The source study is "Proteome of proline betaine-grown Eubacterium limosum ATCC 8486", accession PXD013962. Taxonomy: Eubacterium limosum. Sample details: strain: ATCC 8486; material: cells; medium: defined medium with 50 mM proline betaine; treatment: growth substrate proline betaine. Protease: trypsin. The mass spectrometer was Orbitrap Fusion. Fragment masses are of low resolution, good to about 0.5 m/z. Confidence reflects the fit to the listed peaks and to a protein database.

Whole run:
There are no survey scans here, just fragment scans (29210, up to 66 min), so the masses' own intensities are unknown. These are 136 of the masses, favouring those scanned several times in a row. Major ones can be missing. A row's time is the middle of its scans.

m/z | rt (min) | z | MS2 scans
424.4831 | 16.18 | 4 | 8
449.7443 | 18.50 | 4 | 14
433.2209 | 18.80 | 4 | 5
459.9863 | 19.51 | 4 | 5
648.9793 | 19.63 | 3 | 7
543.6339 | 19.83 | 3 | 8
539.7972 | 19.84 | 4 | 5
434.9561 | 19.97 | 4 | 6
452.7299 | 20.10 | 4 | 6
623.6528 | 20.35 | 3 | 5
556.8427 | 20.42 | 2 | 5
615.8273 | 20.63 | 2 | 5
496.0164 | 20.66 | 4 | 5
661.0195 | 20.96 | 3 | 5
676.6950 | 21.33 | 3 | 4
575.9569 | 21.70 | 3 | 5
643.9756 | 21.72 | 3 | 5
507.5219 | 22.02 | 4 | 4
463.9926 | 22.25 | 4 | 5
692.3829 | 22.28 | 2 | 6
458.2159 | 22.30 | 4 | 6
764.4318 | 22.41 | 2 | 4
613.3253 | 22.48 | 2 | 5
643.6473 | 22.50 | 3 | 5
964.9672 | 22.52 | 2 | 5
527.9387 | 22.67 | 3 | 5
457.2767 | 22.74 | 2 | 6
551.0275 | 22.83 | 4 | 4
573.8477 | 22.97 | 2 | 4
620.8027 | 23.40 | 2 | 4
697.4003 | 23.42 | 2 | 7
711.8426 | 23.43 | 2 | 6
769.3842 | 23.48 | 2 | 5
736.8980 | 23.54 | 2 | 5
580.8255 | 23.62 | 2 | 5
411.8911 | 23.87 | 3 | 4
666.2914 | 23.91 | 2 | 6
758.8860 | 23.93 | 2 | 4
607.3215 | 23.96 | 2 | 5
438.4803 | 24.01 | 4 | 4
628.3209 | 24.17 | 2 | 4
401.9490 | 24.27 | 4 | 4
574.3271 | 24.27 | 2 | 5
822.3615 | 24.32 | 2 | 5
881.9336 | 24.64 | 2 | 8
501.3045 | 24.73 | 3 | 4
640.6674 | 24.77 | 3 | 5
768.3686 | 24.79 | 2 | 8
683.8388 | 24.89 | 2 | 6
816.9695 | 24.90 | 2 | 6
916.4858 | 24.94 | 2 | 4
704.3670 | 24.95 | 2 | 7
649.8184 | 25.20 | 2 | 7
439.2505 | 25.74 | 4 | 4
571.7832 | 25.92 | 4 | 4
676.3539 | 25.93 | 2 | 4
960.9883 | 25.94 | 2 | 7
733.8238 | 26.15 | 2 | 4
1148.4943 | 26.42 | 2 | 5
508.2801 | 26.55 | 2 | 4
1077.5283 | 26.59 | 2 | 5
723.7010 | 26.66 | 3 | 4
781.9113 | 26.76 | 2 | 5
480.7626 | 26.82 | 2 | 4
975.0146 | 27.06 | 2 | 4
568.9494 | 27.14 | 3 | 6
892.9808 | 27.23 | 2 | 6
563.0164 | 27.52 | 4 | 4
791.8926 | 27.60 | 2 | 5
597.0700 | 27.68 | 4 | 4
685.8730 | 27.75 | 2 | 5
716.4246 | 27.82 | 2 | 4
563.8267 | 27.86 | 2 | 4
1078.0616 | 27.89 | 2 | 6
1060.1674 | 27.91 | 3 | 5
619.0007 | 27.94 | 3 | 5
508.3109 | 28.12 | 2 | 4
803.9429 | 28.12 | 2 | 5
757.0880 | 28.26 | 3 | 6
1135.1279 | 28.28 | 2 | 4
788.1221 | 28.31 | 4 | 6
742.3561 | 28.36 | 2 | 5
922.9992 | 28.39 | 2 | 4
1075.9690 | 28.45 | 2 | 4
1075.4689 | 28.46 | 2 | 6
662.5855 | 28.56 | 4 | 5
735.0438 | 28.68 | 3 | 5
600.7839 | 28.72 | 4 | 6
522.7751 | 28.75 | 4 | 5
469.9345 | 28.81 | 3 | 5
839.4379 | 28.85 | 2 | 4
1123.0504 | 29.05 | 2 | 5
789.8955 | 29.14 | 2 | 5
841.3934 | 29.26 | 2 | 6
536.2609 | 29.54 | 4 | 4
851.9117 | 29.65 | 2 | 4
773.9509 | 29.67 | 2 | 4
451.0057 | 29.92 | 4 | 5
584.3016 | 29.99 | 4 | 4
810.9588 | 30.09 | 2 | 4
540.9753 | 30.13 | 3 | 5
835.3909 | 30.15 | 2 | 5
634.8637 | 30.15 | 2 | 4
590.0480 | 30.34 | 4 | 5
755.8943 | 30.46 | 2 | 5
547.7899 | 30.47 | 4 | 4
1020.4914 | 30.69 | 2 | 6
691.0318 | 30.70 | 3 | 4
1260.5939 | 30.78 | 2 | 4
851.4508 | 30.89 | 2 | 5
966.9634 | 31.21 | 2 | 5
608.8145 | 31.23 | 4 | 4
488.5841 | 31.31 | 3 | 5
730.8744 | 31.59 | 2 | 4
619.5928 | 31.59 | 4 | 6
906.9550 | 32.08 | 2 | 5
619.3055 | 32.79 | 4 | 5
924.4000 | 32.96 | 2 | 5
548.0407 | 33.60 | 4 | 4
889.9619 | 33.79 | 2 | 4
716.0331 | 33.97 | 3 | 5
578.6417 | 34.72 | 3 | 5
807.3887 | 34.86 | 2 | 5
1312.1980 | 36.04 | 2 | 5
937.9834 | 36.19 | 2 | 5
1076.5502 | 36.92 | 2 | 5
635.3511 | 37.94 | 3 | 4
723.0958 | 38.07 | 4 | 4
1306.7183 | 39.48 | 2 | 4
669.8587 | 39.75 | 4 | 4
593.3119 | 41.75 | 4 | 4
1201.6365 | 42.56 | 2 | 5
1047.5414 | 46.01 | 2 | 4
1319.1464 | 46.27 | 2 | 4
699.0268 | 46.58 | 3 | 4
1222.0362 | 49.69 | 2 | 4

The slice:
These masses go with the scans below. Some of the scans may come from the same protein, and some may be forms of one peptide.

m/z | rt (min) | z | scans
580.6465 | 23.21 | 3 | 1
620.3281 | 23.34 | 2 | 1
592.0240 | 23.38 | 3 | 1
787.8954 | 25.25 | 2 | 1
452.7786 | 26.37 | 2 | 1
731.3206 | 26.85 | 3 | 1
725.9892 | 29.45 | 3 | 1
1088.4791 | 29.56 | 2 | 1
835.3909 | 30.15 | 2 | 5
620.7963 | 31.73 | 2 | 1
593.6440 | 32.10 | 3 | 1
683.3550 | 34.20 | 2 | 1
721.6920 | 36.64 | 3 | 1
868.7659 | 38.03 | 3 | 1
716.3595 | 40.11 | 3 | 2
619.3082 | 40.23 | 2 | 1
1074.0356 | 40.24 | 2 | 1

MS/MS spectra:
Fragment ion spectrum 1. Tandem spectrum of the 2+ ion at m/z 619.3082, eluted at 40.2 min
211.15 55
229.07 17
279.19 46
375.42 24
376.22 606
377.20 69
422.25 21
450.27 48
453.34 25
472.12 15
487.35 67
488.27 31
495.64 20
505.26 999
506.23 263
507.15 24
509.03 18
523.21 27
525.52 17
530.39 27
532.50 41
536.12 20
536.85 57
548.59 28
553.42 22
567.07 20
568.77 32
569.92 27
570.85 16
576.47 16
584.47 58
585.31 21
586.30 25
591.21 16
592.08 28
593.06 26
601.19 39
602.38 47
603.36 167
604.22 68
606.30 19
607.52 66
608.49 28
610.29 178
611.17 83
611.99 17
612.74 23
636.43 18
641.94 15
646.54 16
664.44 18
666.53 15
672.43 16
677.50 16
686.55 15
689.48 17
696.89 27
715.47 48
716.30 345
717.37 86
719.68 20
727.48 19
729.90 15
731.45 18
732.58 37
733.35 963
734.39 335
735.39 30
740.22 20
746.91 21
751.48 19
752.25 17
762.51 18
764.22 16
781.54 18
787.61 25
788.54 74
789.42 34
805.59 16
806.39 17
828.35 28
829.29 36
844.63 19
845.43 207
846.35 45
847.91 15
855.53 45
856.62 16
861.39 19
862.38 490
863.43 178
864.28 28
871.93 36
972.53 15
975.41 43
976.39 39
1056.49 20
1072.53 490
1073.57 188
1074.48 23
Matched peaks:
mz,ion
279.19,y2
376.22,y3
377.20,y3 iso1
422.25,a4
450.27,b4
487.35,y4-H2O
505.26,y4
506.23,y4 iso1
603.36,b6-NH3
604.22,b6-NH3 iso1
610.29,prec-H2O^2
716.30,b7-NH3
717.37,b7-NH3 iso1
733.35,b7
734.39,b7 iso1
788.54,y7
789.42,y7 iso1
845.43,b8-NH3
846.35,b8-NH3 iso1
862.38,b8
863.43,b8 iso1
1072.53,b10
1073.57,b10 iso1
Top hit: DGNYGLIEPIF, 0.99
Source protein: Ribosome hibernation promoting factor (hpf, A0A0U3FI06)

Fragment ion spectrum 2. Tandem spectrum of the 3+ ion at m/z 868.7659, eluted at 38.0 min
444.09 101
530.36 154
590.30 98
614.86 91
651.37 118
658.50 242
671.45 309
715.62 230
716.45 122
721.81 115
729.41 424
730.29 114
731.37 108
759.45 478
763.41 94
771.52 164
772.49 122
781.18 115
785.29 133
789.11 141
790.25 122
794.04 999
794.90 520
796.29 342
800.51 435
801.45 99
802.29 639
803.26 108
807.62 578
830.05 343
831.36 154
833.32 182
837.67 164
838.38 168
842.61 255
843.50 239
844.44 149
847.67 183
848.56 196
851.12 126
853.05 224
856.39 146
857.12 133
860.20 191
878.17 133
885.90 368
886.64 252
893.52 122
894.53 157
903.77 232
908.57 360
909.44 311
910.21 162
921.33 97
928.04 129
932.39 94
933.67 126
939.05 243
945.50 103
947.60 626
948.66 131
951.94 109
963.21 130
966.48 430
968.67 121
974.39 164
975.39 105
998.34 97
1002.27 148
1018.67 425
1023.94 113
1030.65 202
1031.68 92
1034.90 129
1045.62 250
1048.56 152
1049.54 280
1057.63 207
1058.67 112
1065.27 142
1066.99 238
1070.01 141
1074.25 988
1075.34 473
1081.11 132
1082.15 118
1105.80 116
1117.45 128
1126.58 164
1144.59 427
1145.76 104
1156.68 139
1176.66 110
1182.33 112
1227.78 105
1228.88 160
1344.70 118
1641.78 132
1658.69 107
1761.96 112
Matched peaks:
mz,ion
759.45,y21^3
802.29,y22^3
807.62,y15^2
908.57,y17^2
945.50,b18^2
966.48,y18^2
974.39,b9-NH3
975.39,b9-NH3 iso1
1002.27,b19^2
1030.65,y19^2
1048.56,b10
1057.63,y9
1058.67,y9 iso1
1074.25,y20^2
1117.45,b11-H2O
1156.68,y10
1227.78,y11
1761.96,b17
Top hit: AEEKSEDMAGSIEAVVDKLEGQLR, 0.99
Source protein: Ribosome hibernation promoting factor (hpf, A0A0U3FI06)

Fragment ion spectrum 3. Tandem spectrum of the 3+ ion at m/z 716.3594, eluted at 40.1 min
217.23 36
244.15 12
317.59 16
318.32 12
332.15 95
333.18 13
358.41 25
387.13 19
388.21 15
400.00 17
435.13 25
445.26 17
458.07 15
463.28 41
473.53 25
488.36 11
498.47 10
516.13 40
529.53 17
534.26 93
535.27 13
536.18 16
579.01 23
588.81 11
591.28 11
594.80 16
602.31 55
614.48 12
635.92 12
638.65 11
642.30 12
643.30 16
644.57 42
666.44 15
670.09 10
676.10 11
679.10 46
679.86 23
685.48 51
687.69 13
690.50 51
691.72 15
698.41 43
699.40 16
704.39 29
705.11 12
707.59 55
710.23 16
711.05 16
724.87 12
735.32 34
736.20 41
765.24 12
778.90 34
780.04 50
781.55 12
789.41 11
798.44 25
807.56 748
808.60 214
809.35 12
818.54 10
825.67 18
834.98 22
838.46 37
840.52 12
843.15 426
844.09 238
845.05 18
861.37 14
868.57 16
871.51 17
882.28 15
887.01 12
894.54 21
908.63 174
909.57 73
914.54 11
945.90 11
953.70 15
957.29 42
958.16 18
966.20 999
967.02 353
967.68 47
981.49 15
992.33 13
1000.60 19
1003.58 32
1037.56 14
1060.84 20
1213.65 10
Against scan 2, the neutral mass is about 457.22 Da lighter. Recurring here: scan 2's y15^2, y17^2 and y18^2.
Matched peaks:
mz,ion
217.23,b2
332.15,b3
358.41,y6^2
463.28,b4
473.53,y4
516.13,b5-H2O
534.26,b5
535.27,b5 iso1
579.01,y10^2
602.31,y5
679.10,y12^2
698.41,y6-NH3
699.40,y6-NH3 iso1
778.90,y14^2
798.44,y15-H2O^2
807.56,y15^2
843.15,y16^2
908.63,y17^2
966.20,y18^2
Top hit: SEDMAGSIEAVVDKLEGQLR, 0.99
Source protein: Ribosome hibernation promoting factor (hpf, A0A0U3FI06)

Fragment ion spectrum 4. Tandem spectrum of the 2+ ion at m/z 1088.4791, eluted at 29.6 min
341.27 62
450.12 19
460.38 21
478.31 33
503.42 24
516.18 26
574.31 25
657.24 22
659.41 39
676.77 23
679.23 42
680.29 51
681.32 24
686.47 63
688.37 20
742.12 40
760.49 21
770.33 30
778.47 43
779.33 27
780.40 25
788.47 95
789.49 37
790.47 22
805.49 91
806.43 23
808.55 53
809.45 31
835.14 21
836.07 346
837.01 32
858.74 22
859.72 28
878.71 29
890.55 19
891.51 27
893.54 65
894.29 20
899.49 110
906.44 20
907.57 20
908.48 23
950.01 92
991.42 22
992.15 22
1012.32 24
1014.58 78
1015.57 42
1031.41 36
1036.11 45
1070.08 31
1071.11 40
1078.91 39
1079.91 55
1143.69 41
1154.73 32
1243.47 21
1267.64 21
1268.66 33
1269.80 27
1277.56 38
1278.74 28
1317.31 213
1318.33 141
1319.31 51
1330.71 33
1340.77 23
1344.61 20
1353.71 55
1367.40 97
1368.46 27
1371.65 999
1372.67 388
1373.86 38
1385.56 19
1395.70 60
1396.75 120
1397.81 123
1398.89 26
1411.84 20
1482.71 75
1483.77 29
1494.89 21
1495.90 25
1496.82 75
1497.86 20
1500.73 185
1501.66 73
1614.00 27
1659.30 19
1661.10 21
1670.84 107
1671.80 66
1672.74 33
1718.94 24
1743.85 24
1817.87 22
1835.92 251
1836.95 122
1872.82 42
Matched peaks:
mz,ion
341.27,y3
460.38,y4-H2O
659.41,b6-NH3
686.47,y11^2
788.47,b7-NH3
789.49,b7-NH3 iso1
805.49,b7
806.43,b7 iso1
836.07,y14^2
893.54,y15^2
899.49,y7
950.01,y16^2
1014.58,y8
1143.69,y9
1277.56,b11
1278.74,b11 iso1
1353.71,y11-H2O
1371.65,y11
1372.67,y11 iso1
1482.71,y12-H2O
1500.73,y12
1501.66,y12 iso1
1670.84,y14
1671.80,y14 iso1
1817.87,b15-H2O
1835.92,b15
1836.95,b15 iso1
Top hit: YNLDGLEPMEDYEEHPPK, 0.99
Source protein: Ribosome hibernation promoting factor (hpf, A0A0U3FI06)

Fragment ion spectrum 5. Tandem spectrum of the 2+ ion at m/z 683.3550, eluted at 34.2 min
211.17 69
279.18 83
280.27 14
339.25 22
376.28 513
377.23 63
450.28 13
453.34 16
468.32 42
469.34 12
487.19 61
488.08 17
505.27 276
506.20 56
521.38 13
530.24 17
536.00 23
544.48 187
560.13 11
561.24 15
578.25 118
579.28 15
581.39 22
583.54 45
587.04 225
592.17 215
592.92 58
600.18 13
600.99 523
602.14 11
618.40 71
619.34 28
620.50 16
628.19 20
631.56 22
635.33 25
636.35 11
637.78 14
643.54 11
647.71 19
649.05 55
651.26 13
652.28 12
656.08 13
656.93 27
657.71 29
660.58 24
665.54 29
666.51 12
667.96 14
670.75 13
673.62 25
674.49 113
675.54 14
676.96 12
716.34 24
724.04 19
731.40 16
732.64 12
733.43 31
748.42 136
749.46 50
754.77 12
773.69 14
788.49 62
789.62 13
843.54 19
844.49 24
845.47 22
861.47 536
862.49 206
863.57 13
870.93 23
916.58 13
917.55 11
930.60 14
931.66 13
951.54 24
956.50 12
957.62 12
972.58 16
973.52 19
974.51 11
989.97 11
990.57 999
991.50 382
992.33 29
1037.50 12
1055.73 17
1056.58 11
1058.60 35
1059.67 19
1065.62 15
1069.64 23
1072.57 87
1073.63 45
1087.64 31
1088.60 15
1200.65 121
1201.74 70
Against scan 1, the neutral mass is about 128.09 Da heavier. Shared peaks include scan 1's y2, y3, y4 and y7. Moved by the same mass: that scan's b4 to 578.25 (b5 here), b7 to 861.47 (b8 here), b8 to 990.57 (b9 here), b10 to 1200.65 (b11 here).
Matched peaks:
mz,ion
279.18,y2
376.28,y3
377.23,y3 iso1
505.27,y4
506.20,y4 iso1
544.48,b10^2
578.25,b5
579.28,b5 iso1
600.99,b11^2
618.40,y5
619.34,y5 iso1
635.33,b6
636.35,b6 iso1
674.49,prec-H2O^2
748.42,b7
749.46,b7 iso1
788.49,y7
789.62,y7 iso1
844.49,b8-NH3
861.47,b8
862.49,b8 iso1
951.54,y8
990.57,b9
991.50,b9 iso1
1069.64,b10-H2O
1087.64,b10
1088.60,b10 iso1
1200.65,b11
1201.74,b11 iso1
Top hit: KDGNYGLIEPIF, 0.99
Source protein: Ribosome hibernation promoting factor (hpf, A0A0U3FI06)

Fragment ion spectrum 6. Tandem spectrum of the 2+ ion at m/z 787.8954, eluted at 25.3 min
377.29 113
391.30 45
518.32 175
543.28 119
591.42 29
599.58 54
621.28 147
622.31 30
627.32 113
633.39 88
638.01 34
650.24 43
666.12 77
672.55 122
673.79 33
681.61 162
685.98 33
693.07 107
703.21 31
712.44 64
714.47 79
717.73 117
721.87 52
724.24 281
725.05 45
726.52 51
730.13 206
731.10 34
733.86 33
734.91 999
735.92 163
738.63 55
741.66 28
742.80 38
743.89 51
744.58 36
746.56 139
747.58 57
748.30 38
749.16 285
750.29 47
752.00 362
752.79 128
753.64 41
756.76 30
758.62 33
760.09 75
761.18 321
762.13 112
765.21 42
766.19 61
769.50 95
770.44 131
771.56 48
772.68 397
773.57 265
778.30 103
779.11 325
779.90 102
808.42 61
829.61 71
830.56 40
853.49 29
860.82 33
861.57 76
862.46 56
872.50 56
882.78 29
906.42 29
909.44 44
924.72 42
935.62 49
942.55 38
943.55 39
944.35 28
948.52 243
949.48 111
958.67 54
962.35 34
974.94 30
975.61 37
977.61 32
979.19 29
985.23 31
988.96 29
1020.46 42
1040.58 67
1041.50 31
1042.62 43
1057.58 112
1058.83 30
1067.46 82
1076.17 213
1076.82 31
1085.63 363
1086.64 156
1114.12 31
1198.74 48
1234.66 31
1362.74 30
Matched peaks:
mz,ion
377.29,b3
518.32,y4
543.28,y9^2
627.32,b5
633.39,y5
672.55,y11-H2O^2
681.61,y11^2
714.47,b6
746.56,y6
747.58,y6 iso1
779.11,prec-H2O^2
861.57,y7
942.55,b8
948.52,y8
949.48,y8 iso1
1040.58,b9-NH3
1041.50,b9-NH3 iso1
1057.58,b9
1085.63,y9
1086.64,y9 iso1
1198.74,y10
Top hit: VNYLHSDIDTIER, 0.99
Source protein: UvrABC system protein B (uvrB, A0ABT5UUB4)

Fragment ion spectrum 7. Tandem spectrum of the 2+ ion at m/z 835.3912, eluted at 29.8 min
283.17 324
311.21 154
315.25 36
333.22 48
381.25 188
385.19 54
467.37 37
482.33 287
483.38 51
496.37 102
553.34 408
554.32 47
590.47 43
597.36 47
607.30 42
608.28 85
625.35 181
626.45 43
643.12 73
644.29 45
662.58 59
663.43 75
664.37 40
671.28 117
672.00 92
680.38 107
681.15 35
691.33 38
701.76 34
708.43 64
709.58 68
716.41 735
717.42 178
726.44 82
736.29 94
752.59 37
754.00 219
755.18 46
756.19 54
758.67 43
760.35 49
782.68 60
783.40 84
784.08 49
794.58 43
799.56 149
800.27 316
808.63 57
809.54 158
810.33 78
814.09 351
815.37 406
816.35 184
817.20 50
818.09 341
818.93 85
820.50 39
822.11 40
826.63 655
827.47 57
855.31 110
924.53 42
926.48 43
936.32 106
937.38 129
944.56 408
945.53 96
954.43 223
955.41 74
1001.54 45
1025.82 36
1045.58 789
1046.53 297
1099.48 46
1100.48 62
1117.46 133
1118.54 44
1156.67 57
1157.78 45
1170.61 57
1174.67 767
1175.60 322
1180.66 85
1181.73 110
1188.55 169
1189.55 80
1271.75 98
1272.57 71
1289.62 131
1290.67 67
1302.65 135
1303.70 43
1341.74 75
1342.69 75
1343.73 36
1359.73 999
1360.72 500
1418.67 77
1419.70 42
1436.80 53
Matched peaks:
mz,ion
283.17,a2
311.21,b2
381.25,y3
482.33,y4
483.38,y4 iso1
496.37,b4
553.34,y5
554.32,y5 iso1
597.36,a5
607.30,b5-H2O
608.28,b5-NH3
625.35,b5
626.45,b5 iso1
680.38,y12^2
708.43,b6-H2O
716.41,y6
717.42,y6 iso1
726.44,b6
754.00,y13^2
815.37,y7
816.35,y7 iso1
826.63,prec-H2O^2
855.31,b7
937.38,b8-NH3
944.56,y8
945.53,y8 iso1
954.43,b8
955.41,b8 iso1
1045.58,y9
1046.53,y9 iso1
1099.48,b9-H2O
1100.48,b9-NH3
1117.46,b9
1118.54,b9 iso1
1156.67,y10-H2O
1157.78,y10-H2O iso1
1170.61,b10-H2O
1174.67,y10
1175.60,y10 iso1
1188.55,b10
1189.55,b10 iso1
1289.62,b11
1290.67,b11 iso1
1302.65,y11
1303.70,y11 iso1
1341.74,y12-H2O
1342.69,y12-NH3
1343.73,y12-NH3 iso1
1359.73,y12
1360.72,y12 iso1
1418.67,b12-H2O
1436.80,b12
Top hit: YFGQETEVYATFSK, 0.99
Source protein: Ribosome hibernation promoting factor (hpf, A0A0U3FI06)

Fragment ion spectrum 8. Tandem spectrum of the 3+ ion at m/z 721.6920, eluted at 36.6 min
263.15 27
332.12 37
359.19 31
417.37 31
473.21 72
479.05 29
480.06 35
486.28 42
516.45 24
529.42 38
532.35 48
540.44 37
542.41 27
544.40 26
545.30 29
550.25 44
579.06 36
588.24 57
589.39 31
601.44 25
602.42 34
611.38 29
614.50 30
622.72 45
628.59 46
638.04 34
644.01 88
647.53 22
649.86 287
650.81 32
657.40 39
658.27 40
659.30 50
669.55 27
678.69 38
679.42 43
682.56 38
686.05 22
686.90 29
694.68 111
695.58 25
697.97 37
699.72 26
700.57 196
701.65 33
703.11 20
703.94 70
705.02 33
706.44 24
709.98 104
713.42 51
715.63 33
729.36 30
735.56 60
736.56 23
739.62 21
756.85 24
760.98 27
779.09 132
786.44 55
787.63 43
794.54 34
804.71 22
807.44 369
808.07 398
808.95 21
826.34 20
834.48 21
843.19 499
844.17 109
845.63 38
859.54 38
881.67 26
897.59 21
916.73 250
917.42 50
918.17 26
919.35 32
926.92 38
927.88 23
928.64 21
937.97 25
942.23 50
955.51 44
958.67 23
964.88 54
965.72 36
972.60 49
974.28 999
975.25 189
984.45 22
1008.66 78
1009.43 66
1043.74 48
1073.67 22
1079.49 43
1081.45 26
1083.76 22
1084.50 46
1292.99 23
Against scan 3, this peptide measures about 16.00 Da heavier. The peaks in common include that scan's b3, y4, y5, y14^2 and y16^2. Shifted by that mass, divided by the ion's charge: that scan's b5 to 550.25, y17^2 to 916.73, y18^2 to 974.28.
Matched peaks:
mz,ion
332.12,b3
473.21,y4
550.25,b5
602.42,y5
649.86,y18^3
779.09,y14^2
807.44,b8 or y15^2
843.19,y16^2
916.73,y17^2
958.67,y8
974.28,y18^2
Top hit: SEDM(+15.99)AGSIEAVVDKLEGQLR, 0.99
Source protein: Ribosome hibernation promoting factor (hpf, A0A0U3FI06)

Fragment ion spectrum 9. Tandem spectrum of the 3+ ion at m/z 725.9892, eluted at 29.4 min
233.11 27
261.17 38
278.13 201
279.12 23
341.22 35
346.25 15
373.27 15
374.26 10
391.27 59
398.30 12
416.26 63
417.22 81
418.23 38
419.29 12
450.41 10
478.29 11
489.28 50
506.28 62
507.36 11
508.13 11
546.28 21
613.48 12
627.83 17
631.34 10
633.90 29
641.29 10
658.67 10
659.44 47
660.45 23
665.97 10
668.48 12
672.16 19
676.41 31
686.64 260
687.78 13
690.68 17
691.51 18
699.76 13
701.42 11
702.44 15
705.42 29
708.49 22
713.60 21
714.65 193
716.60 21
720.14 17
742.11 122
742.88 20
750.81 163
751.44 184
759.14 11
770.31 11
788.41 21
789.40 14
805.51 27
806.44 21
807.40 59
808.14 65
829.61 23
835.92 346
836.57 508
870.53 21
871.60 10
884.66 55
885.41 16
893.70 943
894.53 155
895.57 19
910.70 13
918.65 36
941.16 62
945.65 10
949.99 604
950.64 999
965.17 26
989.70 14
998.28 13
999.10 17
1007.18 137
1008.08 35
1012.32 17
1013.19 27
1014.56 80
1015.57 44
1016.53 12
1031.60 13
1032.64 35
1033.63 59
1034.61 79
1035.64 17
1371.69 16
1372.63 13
Same neutral mass as scan 4, at another charge and at about the same time. The peaks in common include that scan's b7, y3, y8, y11, y11^2, y14^2, y15^2 and y16^2.
Matched peaks:
mz,ion
261.17,b2-NH3
278.13,b2
341.22,y3
391.27,b3
489.28,b4-NH3
506.28,b4
507.36,b4 iso1
546.28,b5-NH3
659.44,b6-NH3
660.45,b6-NH3 iso1
676.41,b6
686.64,y11^2
742.11,y12-H2O^2
750.81,y12^2
788.41,b7-NH3
789.40,b7-NH3 iso1
805.51,b7
807.40,y13^2
835.92,y14^2
893.70,y15^2
918.65,b15^2
949.99,y16^2
1007.18,y17^2
1014.56,y8
1033.63,b9
1371.69,y11
1372.63,y11 iso1
Top hit: YNLDGLEPMEDYEEHPPK, 0.99
Source protein: Ribosome hibernation promoting factor (hpf, A0A0U3FI06)

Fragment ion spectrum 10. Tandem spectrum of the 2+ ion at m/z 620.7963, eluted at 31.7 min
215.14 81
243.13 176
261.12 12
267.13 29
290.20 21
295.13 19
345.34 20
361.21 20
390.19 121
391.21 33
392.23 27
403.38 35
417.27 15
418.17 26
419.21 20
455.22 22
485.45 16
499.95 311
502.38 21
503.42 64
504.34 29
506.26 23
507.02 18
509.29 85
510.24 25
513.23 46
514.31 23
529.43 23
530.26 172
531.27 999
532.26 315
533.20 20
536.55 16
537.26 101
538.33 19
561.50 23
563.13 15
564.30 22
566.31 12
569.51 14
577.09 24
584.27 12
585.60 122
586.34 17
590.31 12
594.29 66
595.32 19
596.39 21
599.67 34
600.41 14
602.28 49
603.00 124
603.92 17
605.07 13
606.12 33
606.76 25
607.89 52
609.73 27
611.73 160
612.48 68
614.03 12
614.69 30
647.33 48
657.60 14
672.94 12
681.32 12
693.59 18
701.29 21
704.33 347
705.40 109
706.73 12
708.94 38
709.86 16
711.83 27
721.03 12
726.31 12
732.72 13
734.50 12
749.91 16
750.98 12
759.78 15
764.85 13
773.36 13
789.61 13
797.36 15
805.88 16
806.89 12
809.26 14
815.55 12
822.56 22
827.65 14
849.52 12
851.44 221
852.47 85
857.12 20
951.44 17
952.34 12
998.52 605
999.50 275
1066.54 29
Matched peaks:
mz,ion
215.14,a2
243.13,b2
290.20,y2
390.19,b3
391.21,b3 iso1
499.95,y8^2
509.29,a4
537.26,b4
538.33,b4 iso1
564.30,y9^2
594.29,b5
595.32,b5 iso1
611.73,prec-H2O^2
647.33,y5
704.33,y6
705.40,y6 iso1
851.44,y7
852.47,y7 iso1
998.52,y8
999.50,y8 iso1
1066.54,b9
Top hit: LEFFGDEIDR, 0.99
Source protein: UvrABC system protein B (uvrB, A0ABT5UUB4)

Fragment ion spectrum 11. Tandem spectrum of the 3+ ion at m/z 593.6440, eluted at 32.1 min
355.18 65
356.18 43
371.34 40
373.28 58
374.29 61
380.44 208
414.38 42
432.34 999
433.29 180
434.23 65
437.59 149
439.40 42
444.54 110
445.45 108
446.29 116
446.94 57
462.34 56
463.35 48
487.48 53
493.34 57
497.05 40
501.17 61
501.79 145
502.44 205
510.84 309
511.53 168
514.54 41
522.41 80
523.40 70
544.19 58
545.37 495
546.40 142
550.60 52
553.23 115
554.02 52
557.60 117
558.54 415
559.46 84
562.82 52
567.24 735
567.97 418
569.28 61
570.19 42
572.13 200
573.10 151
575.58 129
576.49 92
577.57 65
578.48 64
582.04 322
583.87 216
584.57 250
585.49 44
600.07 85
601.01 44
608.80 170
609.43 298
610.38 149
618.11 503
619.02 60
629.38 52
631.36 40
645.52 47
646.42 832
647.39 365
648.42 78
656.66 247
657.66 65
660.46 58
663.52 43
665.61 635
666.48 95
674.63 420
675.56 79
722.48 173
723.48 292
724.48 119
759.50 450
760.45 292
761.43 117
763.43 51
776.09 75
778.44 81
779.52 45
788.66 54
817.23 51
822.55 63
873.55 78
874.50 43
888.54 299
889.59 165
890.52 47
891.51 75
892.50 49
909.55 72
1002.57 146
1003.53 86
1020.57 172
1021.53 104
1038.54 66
Matched peaks:
mz,ion
355.18,b3-NH3
380.44,y7^2
432.34,y4
433.29,y4 iso1
446.29,b7^2
510.84,b8^2
545.37,y5
546.40,y5 iso1
567.24,b9^2 or y10^2
618.11,b10^2
646.42,y6
665.61,b11-H2O^2
674.63,b11^2
759.50,y7
778.44,b6
779.52,b6 iso1
888.54,y8
889.59,y8 iso1
891.51,b7
892.50,b7 iso1
1002.57,b8-H2O
1003.53,b8-H2O iso1
1020.57,b8
1021.53,b8 iso1
Top hit: EKNFQMLEITIPMGK, 0.99
Source protein: Ribosome hibernation promoting factor (hpf, A0A0U3FI06)

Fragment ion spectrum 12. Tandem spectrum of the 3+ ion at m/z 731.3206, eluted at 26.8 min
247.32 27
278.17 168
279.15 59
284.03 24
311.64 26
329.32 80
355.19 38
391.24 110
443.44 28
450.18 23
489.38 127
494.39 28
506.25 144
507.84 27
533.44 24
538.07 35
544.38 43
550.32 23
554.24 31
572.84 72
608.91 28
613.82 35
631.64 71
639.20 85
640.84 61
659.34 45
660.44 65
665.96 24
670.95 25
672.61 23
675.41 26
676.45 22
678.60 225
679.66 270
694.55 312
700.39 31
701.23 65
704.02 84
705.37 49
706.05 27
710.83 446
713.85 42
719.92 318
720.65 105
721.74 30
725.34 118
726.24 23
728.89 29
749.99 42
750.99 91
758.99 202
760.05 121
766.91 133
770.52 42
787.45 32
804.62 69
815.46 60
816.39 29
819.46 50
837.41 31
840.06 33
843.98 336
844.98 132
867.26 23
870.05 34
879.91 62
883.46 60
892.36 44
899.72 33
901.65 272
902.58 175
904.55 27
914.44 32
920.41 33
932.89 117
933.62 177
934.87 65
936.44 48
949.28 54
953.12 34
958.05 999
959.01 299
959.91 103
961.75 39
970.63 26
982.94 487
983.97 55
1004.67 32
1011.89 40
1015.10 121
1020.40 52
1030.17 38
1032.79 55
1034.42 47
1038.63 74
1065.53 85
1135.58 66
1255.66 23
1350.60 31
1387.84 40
Relative to scan 9, this peptide measures about 15.99 Da heavier. The peaks in common include that scan's b2, b3 and b4. Shifted by that mass, divided by the ion's charge: that scan's y11^2 to 694.55, y12^2 to 758.99, y13^2 to 815.46, y14^2 to 843.98, y15^2 to 901.65.
Matched peaks:
mz,ion
278.17,b2
391.24,b3
489.38,b4-NH3
506.25,b4
639.20,y16^3
694.55,y11^2
719.92,b12-H2O^2
725.34,prec-H2O^3
758.99,y12^2
815.46,y13^2
843.98,y14^2
901.65,y15^2
958.05,y16^2
Top hit: YNLDGLEPM(+15.99)EDYEEHPPK, 0.99
Source protein: Ribosome hibernation promoting factor (hpf, A0A0U3FI06)

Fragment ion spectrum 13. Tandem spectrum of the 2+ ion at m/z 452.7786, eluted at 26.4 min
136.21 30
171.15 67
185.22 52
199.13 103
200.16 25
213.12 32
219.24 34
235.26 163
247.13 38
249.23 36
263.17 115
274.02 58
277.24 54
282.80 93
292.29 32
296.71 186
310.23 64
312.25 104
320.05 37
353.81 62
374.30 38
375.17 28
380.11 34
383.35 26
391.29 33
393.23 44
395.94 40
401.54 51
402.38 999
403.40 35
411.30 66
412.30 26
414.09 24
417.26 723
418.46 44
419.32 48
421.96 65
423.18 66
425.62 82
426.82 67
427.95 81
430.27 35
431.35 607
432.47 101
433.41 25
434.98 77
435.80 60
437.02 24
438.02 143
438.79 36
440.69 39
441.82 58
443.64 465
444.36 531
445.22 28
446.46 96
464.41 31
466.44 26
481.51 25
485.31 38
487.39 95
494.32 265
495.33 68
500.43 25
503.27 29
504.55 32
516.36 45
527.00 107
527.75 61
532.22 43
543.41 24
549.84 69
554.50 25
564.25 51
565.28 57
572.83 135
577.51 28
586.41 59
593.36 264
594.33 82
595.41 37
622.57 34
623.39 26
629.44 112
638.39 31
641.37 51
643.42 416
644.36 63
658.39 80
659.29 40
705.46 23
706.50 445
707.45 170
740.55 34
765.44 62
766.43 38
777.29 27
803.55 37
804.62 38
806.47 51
Matched peaks:
mz,ion
171.15,a2
199.13,b2
310.23,y2
312.25,b3
393.23,b4-H2O
402.38,y7^2
411.30,b4
412.30,b4 iso1
443.64,prec-H2O^2
494.32,y4
495.33,y4 iso1
593.36,y5
594.33,y5 iso1
706.50,y6
707.45,y6 iso1
740.55,b7-H2O
803.55,y7
Top hit: TPLVALYK, 0.99
Source protein: Amidohydrolase (B2M23_04880, A0AAC9QSH5)

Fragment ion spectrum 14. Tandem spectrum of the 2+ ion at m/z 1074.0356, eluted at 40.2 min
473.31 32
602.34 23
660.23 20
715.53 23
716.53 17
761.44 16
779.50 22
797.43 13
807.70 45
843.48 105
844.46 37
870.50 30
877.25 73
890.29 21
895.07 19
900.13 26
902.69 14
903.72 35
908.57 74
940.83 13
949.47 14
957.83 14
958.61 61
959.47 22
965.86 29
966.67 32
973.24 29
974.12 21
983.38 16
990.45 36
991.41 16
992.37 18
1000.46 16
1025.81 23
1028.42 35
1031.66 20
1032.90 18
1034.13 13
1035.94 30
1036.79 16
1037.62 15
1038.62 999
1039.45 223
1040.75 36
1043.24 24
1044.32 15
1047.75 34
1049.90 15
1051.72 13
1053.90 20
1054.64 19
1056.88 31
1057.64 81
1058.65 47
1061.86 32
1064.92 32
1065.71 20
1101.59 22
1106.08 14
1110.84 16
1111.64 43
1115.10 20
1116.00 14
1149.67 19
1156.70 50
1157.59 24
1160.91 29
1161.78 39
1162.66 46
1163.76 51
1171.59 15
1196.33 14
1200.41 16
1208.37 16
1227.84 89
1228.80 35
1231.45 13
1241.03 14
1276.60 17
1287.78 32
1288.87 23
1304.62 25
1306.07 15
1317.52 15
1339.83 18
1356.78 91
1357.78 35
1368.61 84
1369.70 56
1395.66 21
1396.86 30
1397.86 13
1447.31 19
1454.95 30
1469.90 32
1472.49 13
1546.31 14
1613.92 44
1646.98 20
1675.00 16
The same neutral mass as scan 3, in a different charge state and at about the same time. Recurring here: scan 3's y4, y5 and y17^2.
Matched peaks:
mz,ion
473.31,y4
602.34,y5
715.53,y6
843.48,y7
844.46,y7 iso1
908.57,y17^2
958.61,y8
959.47,y8 iso1
1057.64,y9
1058.65,y9 iso1
1156.70,y10
1157.59,y10 iso1
1227.84,y11
1228.80,y11 iso1
1304.62,b13
1356.78,y12
1357.78,y12 iso1
1469.90,y13
1613.92,y15
Top hit: SEDMAGSIEAVVDKLEGQLR, 0.99
Source protein: Ribosome hibernation promoting factor (hpf, A0A0U3FI06)

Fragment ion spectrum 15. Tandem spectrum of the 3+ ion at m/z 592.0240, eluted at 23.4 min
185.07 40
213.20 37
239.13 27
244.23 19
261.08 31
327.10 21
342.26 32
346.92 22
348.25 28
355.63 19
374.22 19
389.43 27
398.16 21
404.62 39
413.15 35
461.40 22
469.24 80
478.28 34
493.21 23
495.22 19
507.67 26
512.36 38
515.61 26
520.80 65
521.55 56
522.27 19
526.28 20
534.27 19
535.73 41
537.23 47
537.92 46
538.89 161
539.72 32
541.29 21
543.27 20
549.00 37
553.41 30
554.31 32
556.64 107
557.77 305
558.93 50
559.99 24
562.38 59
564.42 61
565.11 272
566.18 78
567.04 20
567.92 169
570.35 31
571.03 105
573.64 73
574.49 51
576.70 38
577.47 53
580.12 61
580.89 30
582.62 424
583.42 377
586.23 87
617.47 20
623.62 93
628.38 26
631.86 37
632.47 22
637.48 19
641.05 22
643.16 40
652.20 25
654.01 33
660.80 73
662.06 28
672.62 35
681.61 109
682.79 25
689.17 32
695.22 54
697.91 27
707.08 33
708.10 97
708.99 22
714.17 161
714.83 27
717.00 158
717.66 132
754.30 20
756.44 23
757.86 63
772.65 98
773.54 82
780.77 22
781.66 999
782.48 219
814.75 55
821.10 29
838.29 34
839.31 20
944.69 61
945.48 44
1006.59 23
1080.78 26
Matched peaks:
mz,ion
213.20,b2
261.08,y2
342.26,b3
398.16,y3
413.15,b4
469.24,y4
512.36,b5
567.92,y10^2
582.62,y5
586.23,prec-H2O^3
681.61,y12^2
708.10,y13-H2O^2
717.00,y13^2
772.65,y14-H2O^2
781.66,y14^2
1006.59,y9
Top hit: VIEAVQKPTLIIAHNK, 0.99
Source protein: UvrABC system protein B (uvrB, A0ABT5UUB4)

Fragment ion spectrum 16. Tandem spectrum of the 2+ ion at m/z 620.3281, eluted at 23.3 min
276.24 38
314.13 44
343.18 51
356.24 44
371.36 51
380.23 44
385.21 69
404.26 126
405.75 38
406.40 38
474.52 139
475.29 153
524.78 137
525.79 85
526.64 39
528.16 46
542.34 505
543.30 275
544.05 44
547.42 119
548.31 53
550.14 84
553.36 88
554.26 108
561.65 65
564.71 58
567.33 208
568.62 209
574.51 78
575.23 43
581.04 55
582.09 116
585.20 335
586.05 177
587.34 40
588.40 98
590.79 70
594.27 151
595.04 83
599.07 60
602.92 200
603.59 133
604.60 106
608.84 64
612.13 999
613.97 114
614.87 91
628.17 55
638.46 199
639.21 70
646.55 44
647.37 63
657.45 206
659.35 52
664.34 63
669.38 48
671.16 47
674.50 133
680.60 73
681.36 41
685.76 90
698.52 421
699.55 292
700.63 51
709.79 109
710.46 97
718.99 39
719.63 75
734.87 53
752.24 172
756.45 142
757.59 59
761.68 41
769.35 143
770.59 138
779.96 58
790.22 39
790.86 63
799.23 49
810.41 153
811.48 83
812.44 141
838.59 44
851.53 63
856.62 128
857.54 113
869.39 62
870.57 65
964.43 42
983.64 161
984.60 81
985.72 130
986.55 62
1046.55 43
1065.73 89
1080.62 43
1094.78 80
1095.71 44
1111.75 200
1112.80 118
Matched peaks:
mz,ion
371.36,b3
542.34,y4
657.45,y5
698.52,b6
756.45,y6
757.59,y6 iso1
851.53,y7-H2O
983.64,y8
984.60,y8 iso1
1065.73,b9
1111.75,y9
1112.80,y9 iso1
Top hit: KQNLVDYGFR, 0.99
Source protein: UvrABC system protein B (uvrB, A0ABT5UUB4)

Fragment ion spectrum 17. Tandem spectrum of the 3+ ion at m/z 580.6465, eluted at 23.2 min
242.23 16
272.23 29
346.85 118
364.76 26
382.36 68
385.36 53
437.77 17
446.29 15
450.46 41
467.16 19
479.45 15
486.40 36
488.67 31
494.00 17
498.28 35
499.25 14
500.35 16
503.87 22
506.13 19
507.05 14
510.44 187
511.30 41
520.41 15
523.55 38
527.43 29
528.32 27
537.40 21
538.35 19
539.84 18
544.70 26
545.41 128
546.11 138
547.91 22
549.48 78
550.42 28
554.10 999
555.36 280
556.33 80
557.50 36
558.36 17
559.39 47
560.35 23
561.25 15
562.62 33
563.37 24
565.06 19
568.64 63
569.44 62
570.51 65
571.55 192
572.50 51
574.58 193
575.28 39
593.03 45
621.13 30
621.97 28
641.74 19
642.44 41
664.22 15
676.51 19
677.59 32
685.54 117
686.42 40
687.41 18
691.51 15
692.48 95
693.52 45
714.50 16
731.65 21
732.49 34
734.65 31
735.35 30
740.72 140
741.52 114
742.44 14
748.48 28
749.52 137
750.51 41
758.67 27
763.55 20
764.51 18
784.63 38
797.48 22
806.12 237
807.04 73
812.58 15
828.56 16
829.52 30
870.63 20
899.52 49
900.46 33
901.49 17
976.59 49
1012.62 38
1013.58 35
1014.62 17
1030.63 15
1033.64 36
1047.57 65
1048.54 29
Matched peaks:
mz,ion
272.23,y2
346.85,y6^2
382.36,y7^2
385.36,y3
503.87,y9^2
555.36,y5
556.33,y5 iso1
574.58,prec-H2O^3
685.54,y12^2
692.48,y6
693.52,y6 iso1
749.52,y13^2
763.55,y7
806.12,y14^2
829.52,b7-H2O
976.59,b8
1047.57,b9
1048.54,b9 iso1
Top hit: KIQSEFNEAHGIIPR as its M+1 isotope, 0.99
Source protein: UvrABC system protein B (uvrB, A0ABT5UUB4)

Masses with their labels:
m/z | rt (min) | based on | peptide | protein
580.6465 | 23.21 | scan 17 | KIQSEFNEAHGIIPR as its M+1 isotope | uvrB
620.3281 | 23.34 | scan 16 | KQNLVDYGFR | uvrB
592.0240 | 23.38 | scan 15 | VIEAVQKPTLIIAHNK | uvrB
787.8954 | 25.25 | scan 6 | VNYLHSDIDTIER | uvrB
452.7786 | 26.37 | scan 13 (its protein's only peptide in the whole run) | TPLVALYK | Amidohydrolase (A0AAC9QSH5) (rests on one peptide)
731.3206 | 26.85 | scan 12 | YNLDGLEPM(+15.99)EDYEEHPPK | hpf
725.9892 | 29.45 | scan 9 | YNLDGLEPMEDYEEHPPK | hpf
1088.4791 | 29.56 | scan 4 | YNLDGLEPMEDYEEHPPK | hpf
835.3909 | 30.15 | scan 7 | YFGQETEVYATFSK | hpf
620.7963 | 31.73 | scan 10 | LEFFGDEIDR | uvrB
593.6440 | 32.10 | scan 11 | EKNFQMLEITIPMGK | hpf
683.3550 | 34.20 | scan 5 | KDGNYGLIEPIF | hpf
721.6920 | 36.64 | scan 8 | SEDM(+15.99)AGSIEAVVDKLEGQLR | hpf
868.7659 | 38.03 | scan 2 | AEEKSEDMAGSIEAVVDKLEGQLR | hpf
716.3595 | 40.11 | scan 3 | SEDMAGSIEAVVDKLEGQLR | hpf
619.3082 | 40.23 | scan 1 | DGNYGLIEPIF | hpf
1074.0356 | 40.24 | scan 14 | SEDMAGSIEAVVDKLEGQLR | hpf

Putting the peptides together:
- Scans 1, 2, 3, 4, 5, 7, 8, 9, 11, 12 and 14: 7 peptides of Ribosome hibernation promoting factor (hpf, A0A0U3FI06). These scans cover residues 30-58, 63-86, 103-120 and 166-177 of its 177 residues.
- Scans 6, 10, 15, 16 and 17: 5 peptides of UvrABC system protein B (uvrB, A0ABT5UUB4). These scans cover residues 51-66, 213-222, 357-366, 471-483 and 571-585 of its 653 residues.